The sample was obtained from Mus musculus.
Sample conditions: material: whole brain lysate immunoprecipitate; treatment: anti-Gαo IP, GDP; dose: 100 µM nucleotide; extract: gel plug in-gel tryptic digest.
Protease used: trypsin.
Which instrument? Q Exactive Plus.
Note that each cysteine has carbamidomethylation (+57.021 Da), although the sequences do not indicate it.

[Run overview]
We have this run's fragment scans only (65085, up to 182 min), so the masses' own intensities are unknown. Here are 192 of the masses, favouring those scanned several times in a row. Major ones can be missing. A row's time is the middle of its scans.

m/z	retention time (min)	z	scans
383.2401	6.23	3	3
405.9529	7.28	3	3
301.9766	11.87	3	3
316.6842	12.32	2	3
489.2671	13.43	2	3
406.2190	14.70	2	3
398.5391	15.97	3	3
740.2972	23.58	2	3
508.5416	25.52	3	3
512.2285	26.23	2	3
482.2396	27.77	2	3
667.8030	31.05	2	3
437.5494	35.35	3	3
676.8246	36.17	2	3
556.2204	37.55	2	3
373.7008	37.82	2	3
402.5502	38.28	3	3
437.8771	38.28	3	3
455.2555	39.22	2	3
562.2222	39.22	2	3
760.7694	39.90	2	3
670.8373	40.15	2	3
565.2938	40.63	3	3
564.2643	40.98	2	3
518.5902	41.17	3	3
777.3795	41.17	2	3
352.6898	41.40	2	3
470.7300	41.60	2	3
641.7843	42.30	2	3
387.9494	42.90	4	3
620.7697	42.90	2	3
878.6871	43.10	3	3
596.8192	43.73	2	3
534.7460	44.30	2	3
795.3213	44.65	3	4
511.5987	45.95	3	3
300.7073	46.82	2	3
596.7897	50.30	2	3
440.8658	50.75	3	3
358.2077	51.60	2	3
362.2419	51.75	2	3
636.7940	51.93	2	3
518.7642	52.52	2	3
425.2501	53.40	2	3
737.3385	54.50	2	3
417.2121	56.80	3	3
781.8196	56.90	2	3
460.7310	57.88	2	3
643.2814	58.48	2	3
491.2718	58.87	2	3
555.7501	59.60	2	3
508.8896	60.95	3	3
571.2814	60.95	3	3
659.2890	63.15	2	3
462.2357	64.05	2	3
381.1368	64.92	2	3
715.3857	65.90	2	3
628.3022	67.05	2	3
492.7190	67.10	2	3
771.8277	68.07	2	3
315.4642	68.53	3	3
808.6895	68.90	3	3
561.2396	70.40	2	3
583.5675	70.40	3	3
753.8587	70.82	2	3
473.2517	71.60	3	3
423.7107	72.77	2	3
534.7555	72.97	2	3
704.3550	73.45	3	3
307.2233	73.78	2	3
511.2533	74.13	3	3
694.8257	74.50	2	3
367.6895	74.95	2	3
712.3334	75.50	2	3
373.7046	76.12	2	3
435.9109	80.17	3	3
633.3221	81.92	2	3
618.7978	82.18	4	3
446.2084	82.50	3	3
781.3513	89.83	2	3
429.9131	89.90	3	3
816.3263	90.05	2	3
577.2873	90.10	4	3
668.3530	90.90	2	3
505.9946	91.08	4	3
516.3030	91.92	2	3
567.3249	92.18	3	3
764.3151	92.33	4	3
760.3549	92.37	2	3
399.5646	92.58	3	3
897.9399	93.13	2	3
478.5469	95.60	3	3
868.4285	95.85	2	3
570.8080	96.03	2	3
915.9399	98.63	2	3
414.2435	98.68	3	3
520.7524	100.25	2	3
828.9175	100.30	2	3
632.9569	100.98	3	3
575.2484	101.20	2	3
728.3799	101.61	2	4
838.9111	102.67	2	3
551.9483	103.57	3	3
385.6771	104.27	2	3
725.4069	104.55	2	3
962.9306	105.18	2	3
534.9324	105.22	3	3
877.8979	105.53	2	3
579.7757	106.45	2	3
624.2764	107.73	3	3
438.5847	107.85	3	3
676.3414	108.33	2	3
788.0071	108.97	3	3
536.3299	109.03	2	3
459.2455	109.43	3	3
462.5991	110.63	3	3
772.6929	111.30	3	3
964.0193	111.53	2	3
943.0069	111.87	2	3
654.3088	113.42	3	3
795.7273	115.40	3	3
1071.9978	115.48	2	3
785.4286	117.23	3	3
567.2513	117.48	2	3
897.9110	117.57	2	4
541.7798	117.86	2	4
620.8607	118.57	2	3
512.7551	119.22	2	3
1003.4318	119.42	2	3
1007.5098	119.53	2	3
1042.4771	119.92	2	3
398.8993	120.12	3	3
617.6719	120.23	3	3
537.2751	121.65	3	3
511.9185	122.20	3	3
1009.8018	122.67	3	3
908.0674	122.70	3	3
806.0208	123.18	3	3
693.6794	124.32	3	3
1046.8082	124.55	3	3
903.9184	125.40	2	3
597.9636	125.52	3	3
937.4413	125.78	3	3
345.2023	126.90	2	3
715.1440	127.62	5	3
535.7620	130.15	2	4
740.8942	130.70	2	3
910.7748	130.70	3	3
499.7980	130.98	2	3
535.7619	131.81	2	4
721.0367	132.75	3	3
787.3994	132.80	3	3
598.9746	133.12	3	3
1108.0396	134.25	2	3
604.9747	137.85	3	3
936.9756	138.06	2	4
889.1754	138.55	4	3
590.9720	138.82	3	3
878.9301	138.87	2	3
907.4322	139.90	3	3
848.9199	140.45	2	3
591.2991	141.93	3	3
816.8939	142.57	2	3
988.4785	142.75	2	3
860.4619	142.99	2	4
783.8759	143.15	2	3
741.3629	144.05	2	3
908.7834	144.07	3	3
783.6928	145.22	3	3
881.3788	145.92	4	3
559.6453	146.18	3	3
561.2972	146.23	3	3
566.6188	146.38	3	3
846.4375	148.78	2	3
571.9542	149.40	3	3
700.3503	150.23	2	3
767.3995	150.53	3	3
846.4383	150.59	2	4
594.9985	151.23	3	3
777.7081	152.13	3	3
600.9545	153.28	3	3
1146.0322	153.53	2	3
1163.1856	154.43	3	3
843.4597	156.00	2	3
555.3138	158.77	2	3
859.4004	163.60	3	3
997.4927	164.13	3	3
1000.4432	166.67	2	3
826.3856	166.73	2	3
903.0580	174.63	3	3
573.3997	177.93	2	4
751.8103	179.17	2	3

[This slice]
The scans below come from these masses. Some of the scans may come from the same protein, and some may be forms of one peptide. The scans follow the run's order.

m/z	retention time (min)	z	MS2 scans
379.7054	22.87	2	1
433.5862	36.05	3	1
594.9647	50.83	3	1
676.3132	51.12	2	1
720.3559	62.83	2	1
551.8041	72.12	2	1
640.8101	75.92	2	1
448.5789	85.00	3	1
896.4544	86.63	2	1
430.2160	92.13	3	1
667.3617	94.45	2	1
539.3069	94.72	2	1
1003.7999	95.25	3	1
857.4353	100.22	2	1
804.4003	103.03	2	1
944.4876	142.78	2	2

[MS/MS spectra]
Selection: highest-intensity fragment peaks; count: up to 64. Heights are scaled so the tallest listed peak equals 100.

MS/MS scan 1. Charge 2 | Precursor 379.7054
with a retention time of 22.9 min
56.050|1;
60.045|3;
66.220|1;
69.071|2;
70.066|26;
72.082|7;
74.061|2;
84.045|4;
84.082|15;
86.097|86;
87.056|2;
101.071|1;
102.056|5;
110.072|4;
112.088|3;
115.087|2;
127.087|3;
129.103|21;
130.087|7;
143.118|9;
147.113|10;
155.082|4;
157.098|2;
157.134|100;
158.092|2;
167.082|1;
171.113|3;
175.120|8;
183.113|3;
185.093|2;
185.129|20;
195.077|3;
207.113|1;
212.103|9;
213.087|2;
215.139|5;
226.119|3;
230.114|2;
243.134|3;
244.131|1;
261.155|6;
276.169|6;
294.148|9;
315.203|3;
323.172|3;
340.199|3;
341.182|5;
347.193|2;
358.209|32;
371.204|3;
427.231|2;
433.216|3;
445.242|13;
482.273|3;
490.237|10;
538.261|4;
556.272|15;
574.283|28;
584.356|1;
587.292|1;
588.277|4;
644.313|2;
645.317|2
Assignments:
y1 +K: 147.113
y2 +N: 261.155
y3 +P: 358.209
y4 +S: 445.242
y5 +E: 574.283
b2 +AI: 185.129
y1-H2O: 129.103
y1-NH3: 130.087
y2-NH3: 244.131
y3-H2O: 340.199
y3-NH3: 341.182
y4-H2O: 427.231
y5-H2O: 556.272
a2: 157.134
internal SP-CO: 157.098
internal SP-H2O: 167.082
internal SP: 185.093
internal PN: 212.103
internal IE-CO: 215.139
internal IE: 243.134
imm(S): 60.045
imm(P): 70.066
imm(E-H2O): 84.045
imm(K-NH3): 84.082
imm(L/I): 86.097
imm(N): 87.056
imm(E): 102.056
Match: AIESPNK
How sure: 99%
Protein: Receptor expression-enhancing protein (Reep5, G3X8R0)

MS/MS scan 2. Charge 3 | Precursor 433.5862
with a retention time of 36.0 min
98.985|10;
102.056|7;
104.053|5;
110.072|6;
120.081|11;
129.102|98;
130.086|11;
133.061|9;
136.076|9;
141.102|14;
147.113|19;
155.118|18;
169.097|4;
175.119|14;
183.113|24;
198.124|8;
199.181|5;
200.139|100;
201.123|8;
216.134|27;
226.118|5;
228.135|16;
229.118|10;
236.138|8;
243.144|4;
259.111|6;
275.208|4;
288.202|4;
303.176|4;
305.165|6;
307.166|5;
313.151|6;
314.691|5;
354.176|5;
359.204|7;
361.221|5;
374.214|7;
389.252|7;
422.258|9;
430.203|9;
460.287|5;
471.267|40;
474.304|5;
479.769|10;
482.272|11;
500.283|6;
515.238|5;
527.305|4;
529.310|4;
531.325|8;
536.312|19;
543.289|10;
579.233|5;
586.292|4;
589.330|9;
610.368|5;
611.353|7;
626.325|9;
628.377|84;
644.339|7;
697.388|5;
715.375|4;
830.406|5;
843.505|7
Assignments:
y1 +K: 147.113
y2 +K: 275.208
y3 +N: 389.252
y4 +A: 460.287
y5 +A: 531.325
y6 +P: 628.377
y6^2+: 314.691
y8 +SK: 843.505
y8^2+: 422.258
y9^2+ +D: 479.769
y10^2+ +L: 536.312
b2 +NI: 228.135
y1-H2O: 129.102
y1-NH3: 130.086
y6-NH3: 611.353
y10-H2O^2+: 527.305
a2: 200.139
internal PAAN: 354.176
internal PAANK: 482.272
Match: NILDSKPAANKK
How sure: 99%
Protein: Coronin-1C (Coro1c, Q9WUM4)

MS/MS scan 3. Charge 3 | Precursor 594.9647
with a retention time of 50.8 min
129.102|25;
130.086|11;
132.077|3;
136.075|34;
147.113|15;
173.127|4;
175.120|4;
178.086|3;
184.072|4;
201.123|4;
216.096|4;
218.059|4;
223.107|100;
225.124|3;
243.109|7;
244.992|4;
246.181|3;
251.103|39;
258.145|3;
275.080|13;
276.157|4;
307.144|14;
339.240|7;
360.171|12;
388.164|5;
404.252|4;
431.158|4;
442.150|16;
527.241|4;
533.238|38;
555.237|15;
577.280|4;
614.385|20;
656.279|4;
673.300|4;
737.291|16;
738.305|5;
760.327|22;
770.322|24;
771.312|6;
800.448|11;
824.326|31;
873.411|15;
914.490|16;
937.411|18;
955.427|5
Assignments:
y1 +K: 147.113
y2 +E: 276.157
y3 +K: 404.252
y5 +PL: 614.385
y7 +GE: 800.448
y8 +N: 914.490
b4: 442.150
b5 +I: 555.237
b6 +T: 656.279
b7 +N: 770.322
y1-H2O: 129.102
y1-NH3: 130.086
y2-H2O: 258.145
a5: 527.241
internal PLK: 339.240
Match: HGSCITNVNGEPLKEK
How sure: 99%
Protein: Isoform 2 of Sodium/potassium/calcium exchanger 2 (Slc24a2, Q8BUN9-2) (or a close relative)

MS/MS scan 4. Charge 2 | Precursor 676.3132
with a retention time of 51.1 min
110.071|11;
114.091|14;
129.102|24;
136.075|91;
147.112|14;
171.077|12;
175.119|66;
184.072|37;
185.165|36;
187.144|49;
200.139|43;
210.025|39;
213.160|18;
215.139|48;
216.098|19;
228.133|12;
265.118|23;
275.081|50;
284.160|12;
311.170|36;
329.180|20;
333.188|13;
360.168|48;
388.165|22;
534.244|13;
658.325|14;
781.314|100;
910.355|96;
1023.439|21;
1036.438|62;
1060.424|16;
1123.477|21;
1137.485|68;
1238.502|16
Assignments:
y1 +R: 175.119
y6: 781.314
y7 +E: 910.355
y8 +L: 1023.439
y9 +N: 1137.485
b2 +IT: 215.139
b3 +N: 329.180
b3-H2O: 311.170
a2: 187.144
internal NL-CO: 200.139
internal TN: 216.098
internal NL: 228.133
Match: ITNLESCTEER
How sure: 99%
Protein: STE20-related kinase adapter protein beta (Stradb, Q8K4T3)

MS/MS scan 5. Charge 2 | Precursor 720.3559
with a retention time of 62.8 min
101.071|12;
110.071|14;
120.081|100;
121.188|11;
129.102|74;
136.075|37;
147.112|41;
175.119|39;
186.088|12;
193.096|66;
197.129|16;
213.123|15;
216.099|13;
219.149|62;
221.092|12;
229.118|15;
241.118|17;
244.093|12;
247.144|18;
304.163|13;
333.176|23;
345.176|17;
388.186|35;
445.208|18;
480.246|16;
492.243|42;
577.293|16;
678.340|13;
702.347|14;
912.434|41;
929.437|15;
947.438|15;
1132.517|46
Assignments: no ion series assigned
Match: not identified

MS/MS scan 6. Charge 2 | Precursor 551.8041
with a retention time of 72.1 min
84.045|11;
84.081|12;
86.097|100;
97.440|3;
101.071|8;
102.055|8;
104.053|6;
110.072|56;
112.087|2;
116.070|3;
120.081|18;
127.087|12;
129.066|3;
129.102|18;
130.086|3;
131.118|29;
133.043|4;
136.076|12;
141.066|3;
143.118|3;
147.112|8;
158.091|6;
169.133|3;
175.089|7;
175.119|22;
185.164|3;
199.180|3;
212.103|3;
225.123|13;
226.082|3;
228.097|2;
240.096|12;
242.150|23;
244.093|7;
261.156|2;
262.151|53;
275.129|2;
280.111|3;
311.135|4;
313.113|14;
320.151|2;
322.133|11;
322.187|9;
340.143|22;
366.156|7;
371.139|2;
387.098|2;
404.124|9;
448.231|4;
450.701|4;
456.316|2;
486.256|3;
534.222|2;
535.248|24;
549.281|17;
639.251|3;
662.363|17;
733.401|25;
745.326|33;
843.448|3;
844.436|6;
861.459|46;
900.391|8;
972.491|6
Assignments:
y1 +R: 175.119
y3 +CL: 448.231
y4 +T: 549.281
y5 +L: 662.363
y6 +A: 733.401
y7 +Q: 861.459
b2 +LQ: 242.150
y1-NH3: 158.091
y7-H2O: 843.448
y7-NH3: 844.436
y8-NH3: 972.491
y8-H2O^2+: 486.256
b2-NH3: 225.123
imm(Q-NH3): 84.045
imm(L/I): 86.097
imm(Q): 101.071
imm(R-NH3): 112.087
imm(C(cam)): 133.043
Match: LQQALTCLR
How sure: 99%
Protein: Kinase suppressor of Ras 1 (Ksr1, Q61097)

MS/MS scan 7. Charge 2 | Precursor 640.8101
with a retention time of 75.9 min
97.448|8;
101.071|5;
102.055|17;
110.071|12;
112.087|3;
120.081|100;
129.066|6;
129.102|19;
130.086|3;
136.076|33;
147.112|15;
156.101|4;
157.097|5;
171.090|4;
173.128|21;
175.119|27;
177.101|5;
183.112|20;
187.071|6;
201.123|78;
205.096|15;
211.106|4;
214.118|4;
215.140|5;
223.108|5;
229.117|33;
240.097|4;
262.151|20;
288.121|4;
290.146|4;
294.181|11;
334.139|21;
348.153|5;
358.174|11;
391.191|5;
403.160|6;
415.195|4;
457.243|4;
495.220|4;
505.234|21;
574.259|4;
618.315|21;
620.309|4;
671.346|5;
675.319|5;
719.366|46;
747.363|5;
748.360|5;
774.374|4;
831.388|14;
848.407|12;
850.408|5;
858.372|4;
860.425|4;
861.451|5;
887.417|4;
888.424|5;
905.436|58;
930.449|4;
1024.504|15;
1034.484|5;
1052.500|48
Assignments:
y1 +R: 175.119
y2 +S: 262.151
y3 +E: 391.191
y4 +N: 505.234
y5 +L: 618.315
y6 +T: 719.366
y7 +E: 848.407
y8 +G: 905.436
y9 +F: 1052.500
b2 +EV: 229.117
y7-NH3: 831.388
y8-H2O: 887.417
y9-H2O: 1034.484
b2-H2O: 211.106
b3-H2O: 358.174
b4-H2O: 415.195
a1: 102.055
a2: 201.123
internal FG-CO: 177.101
internal GE: 187.071
internal FG: 205.096
internal TL: 215.140
internal FGE: 334.139
imm(R-NH3): 112.087
imm(F): 120.081
Match: EVFGETLNESR
How sure: 99%
Protein: BTB/POZ domain-containing protein KCTD16 (Kctd16, Q5DTY9)

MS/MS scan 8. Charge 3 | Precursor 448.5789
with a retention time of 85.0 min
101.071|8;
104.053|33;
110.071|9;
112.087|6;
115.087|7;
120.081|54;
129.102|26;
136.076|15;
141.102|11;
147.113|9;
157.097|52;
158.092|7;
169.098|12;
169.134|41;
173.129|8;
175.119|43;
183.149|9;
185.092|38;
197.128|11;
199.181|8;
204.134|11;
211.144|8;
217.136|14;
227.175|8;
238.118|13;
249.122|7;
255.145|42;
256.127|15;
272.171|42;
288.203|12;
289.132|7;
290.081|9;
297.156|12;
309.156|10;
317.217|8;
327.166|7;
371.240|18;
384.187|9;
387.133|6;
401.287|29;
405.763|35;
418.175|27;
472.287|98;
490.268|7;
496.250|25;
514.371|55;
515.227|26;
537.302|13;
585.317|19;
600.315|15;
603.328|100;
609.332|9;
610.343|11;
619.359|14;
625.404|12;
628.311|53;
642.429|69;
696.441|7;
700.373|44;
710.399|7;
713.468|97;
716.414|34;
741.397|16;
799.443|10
Assignments:
y1 +R: 175.119
y2 +P: 272.171
y3 +V: 371.240
y4 +T: 472.287
y5 +M: 603.328
y6 +I: 716.414
b2 +KC: 289.132
b3 +E: 418.175
b4 +P: 515.227
b5 +I: 628.311
b6 +I: 741.397
y1-NH3: 158.092
y2-NH3: 255.145
a5: 600.315
internal CEP: 387.133
imm(M): 104.053
imm(R-NH3): 112.087
Match: KCEPIIMTVPR
How sure: 99%
Protein: Coronin-1C (Coro1c, Q9WUM4) (or a close relative)

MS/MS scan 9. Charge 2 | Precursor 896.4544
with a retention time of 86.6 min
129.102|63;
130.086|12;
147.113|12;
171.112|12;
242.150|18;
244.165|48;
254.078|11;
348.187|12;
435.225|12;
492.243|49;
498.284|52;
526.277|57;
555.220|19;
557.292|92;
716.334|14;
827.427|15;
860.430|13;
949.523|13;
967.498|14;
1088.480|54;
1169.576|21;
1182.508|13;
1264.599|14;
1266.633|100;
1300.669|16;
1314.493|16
Assignments:
y1 +K: 147.113
y3 +NS: 348.187
y5 +GS: 492.243
y12: 1169.576
y13 +P: 1266.633
b2 +AV: 171.112
b3 +A: 242.150
b5 +FH: 526.277
b10: 967.498
b13 +YAV: 1300.669
y1-H2O: 129.102
y1-NH3: 130.086
a5: 498.284
internal SLYA: 435.225
Match: AVAFHPSGSLYAVGSNSK
How sure: 99%
Protein: WD repeat-containing protein 47 (Wdr47, Q8CGF6)

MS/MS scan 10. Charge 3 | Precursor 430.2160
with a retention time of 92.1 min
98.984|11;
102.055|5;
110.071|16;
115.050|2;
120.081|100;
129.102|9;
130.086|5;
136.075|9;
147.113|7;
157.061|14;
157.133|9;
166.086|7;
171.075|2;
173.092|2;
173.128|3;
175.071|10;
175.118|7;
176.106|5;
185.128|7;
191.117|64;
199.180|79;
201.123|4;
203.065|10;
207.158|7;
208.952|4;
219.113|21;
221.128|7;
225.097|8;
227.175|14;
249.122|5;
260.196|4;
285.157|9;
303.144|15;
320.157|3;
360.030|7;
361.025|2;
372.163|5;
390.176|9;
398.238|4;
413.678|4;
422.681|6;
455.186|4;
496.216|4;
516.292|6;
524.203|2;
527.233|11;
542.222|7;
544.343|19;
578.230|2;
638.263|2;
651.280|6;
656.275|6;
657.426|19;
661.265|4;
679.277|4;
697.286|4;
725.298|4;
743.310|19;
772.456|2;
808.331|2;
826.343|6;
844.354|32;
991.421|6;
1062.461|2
Assignments:
y1 +F: 166.086
y2 +H: 303.144
y3 +S: 390.176
y4 +H: 527.233
y5 +E: 656.275
y6 +S: 743.310
y7 +T: 844.354
y7^2+: 422.681
y8 +F: 991.421
y8^2+: 496.216
y9 +A: 1062.461
b2 +LI: 227.175
y3-H2O: 372.163
y5-H2O: 638.263
y6-H2O: 725.298
y7-H2O: 826.343
y7-H2O^2+: 413.678
a2: 199.180
internal IA-CO: 157.133
internal IA: 185.128
internal AF-CO: 191.117
internal AF: 219.113
internal FT-CO: 221.128
internal HS: 225.097
internal FT: 249.122
internal AFT: 320.157
internal TSEH: 455.186
imm(E): 102.055
imm(H): 110.071
imm(F): 120.081
Match: LIAFTSEHSHF
How sure: 99%
Protein: Glutamate decarboxylase 2 (Gad2, P48320)

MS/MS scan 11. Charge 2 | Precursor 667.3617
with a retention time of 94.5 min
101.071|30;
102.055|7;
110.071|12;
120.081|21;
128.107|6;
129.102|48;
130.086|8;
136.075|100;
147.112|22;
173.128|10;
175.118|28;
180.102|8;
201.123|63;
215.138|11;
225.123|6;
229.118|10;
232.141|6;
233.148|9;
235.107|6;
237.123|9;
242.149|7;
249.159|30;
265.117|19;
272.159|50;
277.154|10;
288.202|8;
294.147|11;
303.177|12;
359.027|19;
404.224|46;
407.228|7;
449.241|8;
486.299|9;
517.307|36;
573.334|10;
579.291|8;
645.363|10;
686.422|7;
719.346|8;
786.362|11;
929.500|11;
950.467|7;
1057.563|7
Assignments:
y1 +R: 175.118
y4 +PLT: 486.299
y5 +S: 573.334
y6 +L: 686.422
y8 +DQ: 929.500
y9 +Q: 1057.563
b2 +YL: 277.154
a2: 249.159
imm(Q): 101.071
imm(Y): 136.075
Match: YLQDQLSPLTR
How sure: 80%
Protein: TNFAIP3-interacting protein 1 (Tnip1, Q9WUU8), if the peptide is right

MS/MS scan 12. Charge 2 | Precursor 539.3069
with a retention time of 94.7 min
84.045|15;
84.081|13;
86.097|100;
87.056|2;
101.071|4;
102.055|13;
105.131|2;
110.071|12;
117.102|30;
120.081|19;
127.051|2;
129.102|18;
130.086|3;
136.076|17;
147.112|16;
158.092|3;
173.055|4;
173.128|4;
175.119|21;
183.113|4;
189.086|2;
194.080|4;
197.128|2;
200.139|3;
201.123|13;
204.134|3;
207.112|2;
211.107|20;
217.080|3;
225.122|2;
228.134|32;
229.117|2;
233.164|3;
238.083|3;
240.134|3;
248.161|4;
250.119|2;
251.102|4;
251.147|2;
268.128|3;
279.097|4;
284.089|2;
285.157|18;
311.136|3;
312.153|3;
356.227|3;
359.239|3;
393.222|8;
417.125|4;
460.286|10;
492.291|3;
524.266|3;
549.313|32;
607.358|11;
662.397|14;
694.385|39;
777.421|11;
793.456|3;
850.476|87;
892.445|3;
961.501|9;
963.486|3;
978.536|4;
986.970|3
Assignments:
y1 +R: 175.119
y3 +AL: 359.239
y4 +T: 460.286
y5 +F: 607.358
y6 +S: 694.385
y7 +V: 793.456
y8 +G: 850.476
y9 +Q: 978.536
b2 +VQ: 228.134
b3 +G: 285.157
y1-NH3: 158.092
y9-NH3: 961.501
b2-NH3: 211.107
b3-NH3: 268.128
a2: 200.139
imm(Q-NH3): 84.045
imm(L/I): 86.097
imm(Q): 101.071
imm(F): 120.081
Match: VQGVSFTALR
How sure: 99%
Protein: Kelch repeat and BTB domain-containing protein 11 (Kbtbd11, Q8BNW9)

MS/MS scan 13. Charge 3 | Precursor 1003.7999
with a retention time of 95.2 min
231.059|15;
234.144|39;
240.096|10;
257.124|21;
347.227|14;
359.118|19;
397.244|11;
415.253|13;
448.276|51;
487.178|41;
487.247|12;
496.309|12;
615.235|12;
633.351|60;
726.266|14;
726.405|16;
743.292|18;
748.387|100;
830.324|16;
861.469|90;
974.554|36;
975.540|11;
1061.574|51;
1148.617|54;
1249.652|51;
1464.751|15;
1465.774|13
Assignments:
y2 +SK: 234.144
y3 +L: 347.227
y4 +T: 448.276
y6 +GQ: 633.351
y7 +D: 748.387
y8 +I: 861.469
y9 +L: 974.554
y10 +S: 1061.574
y11 +S: 1148.617
y12 +T: 1249.652
y14 +SQ: 1464.751
b2 +DD: 231.059
b3 +Q: 359.118
b4 +Q: 487.178
b5 +Q: 615.235
b7 +GA: 743.292
b8 +S: 830.324
b7-NH3: 726.266
internal QQ: 257.124
Match: DDQQQGASLGTSQDNSQTSSLIDGQTLSK
How sure: 99%
Protein: Long-chain-fatty-acid--CoA ligase ACSBG1 (Acsbg1, Q99PU5)

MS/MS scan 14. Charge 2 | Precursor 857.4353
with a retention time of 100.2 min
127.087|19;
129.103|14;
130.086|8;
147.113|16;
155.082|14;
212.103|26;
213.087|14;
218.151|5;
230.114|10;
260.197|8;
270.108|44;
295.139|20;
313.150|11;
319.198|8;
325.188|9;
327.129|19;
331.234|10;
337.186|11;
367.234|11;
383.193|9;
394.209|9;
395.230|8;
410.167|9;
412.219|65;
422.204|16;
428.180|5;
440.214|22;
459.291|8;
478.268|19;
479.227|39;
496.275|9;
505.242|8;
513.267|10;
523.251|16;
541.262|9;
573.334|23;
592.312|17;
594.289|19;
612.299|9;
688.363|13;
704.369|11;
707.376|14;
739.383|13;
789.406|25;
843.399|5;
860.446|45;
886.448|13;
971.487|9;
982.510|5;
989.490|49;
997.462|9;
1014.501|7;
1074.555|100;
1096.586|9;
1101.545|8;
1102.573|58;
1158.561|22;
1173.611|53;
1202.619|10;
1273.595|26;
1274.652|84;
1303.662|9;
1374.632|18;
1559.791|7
Assignments:
y1 +K: 147.113
y2 +I: 260.197
y3 +A: 331.234
y4 +Q: 459.291
y5 +N: 573.334
y6 +D: 688.363
y7 +T: 789.406
y8 +A: 860.446
y9 +E: 989.490
y10 +L: 1102.573
y11 +A: 1173.611
y12 +T: 1274.652
y15 +DGL: 1559.791
b2 +GP: 155.082
b3 +D: 270.108
b4 +G: 327.129
b5 +L: 440.214
b6 +T: 541.262
b7 +A: 612.299
y1-H2O: 129.103
y1-NH3: 130.086
y9-H2O: 971.487
b5-H2O: 422.204
b6-H2O: 523.251
b7-H2O: 594.289
b8-H2O: 707.376
a2: 127.087
a5: 412.219
a6: 513.267
internal PD: 213.087
internal PDGL: 383.193
Match: GPDGLTALEATDNQAIK
How sure: 99%
Protein: Myotrophin (Mtpn, P62774)

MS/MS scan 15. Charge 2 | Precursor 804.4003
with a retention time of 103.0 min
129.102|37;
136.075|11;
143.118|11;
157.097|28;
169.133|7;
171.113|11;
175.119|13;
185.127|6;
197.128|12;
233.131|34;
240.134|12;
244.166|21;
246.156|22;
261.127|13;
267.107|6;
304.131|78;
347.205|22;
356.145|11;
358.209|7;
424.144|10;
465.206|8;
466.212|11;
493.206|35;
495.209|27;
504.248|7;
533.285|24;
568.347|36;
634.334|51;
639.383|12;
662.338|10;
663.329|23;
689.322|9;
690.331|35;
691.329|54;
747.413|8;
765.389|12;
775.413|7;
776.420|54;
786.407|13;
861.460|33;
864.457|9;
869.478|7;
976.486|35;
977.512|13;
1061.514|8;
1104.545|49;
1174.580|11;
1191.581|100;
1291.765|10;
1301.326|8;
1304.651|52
Assignments:
y1 +R: 175.119
y2 +A: 246.156
y3 +T: 347.205
y4 +W: 533.285
y5 +T: 634.334
y6 +I: 747.413
y7 +N: 861.460
y8 +D: 976.486
y9 +Q: 1104.545
y10 +S: 1191.581
y11 +L: 1304.651
b2 +GV: 157.097
b3 +M(+15.99): 304.131
b5 +LS: 504.248
b3-CH4SO: 240.134
a2: 129.102
internal M(+15.99)L-CO: 233.131
internal M(+15.99)L: 261.127
Match: GVM(+15.99)LSQDNITWTAR
How sure: 90%
Protein: Long-chain-fatty-acid--CoA ligase ACSBG1 (Acsbg1, Q99PU5)

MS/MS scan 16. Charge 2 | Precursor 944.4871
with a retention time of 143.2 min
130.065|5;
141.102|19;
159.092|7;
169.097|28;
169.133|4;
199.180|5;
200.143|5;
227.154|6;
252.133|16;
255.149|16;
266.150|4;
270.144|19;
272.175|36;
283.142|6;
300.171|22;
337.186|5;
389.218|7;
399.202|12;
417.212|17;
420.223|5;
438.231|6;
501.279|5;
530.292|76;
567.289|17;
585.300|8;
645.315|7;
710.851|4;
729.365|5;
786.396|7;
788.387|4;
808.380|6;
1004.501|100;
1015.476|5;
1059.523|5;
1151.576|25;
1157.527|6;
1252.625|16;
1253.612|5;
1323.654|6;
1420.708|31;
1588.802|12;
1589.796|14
Assignments:
y6: 530.292
y7 +D: 645.315
y8 +Y: 808.380
y10 +PV: 1004.501
y11 +F: 1151.576
y12 +T: 1252.625
y13 +A: 1323.654
y14 +P: 1420.708
y14^2+: 710.851
y16 +PA: 1588.802
b2 +WL: 300.171
y11-H2O^2+: 567.289
y16-NH3^2+: 786.396
a2: 272.175
internal PA-CO: 141.102
internal PA: 169.097
internal PAT-H2O: 252.133
internal PAP: 266.150
internal PAT: 270.144
internal PAPA: 337.186
internal PATF: 417.212
internal PAPAT: 438.231
internal PAPATF: 585.300
imm(W): 159.092
y16 isotope: 1589.796
Match: WLPAPATFPVYDPASGAK
How sure: 99%
Protein: Succinate-semialdehyde dehydrogenase, mitochondrial (Aldh5a1, Q8BWF0)

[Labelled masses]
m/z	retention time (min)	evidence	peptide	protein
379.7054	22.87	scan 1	AIESPNK	Reep5
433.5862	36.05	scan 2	NILDSKPAANKK	Coro1c
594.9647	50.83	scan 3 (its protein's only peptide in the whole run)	HGSCITNVNGEPLKEK	Slc24a2 (or a close relative) (rests on one peptide)
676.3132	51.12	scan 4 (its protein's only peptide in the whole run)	ITNLESCTEER	Stradb (rests on one peptide)
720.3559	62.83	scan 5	unknown	-
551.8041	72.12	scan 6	LQQALTCLR	Ksr1
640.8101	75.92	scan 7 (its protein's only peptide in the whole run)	EVFGETLNESR	Kctd16 (rests on one peptide)
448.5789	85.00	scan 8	KCEPIIMTVPR	Coro1c (or a close relative)
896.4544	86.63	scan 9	AVAFHPSGSLYAVGSNSK	Wdr47
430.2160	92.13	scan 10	LIAFTSEHSHF	Gad2
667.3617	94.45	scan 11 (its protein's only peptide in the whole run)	YLQDQLSPLTR (uncertain)	Tnip1, if the peptide is right (rests on one peptide)
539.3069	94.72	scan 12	VQGVSFTALR	Kbtbd11
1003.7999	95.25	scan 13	DDQQQGASLGTSQDNSQTSSLIDGQTLSK	Acsbg1
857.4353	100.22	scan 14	GPDGLTALEATDNQAIK	Mtpn
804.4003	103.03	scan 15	GVM(+15.99)LSQDNITWTAR	Acsbg1
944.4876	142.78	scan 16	WLPAPATFPVYDPASGAK	Aldh5a1

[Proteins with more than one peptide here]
- Scans 2 and 8: 2 peptides of Coronin-1C (Coro1c, Q9WUM4). These scans cover residues 342-352 and 408-419 of its 474 residues. 1 of the peptides could also come from a close relative.
- Scans 13 and 15: 2 peptides of Long-chain-fatty-acid--CoA ligase ACSBG1 (Acsbg1, Q99PU5). These scans cover residues 23-51 and 288-301 of its 721 residues.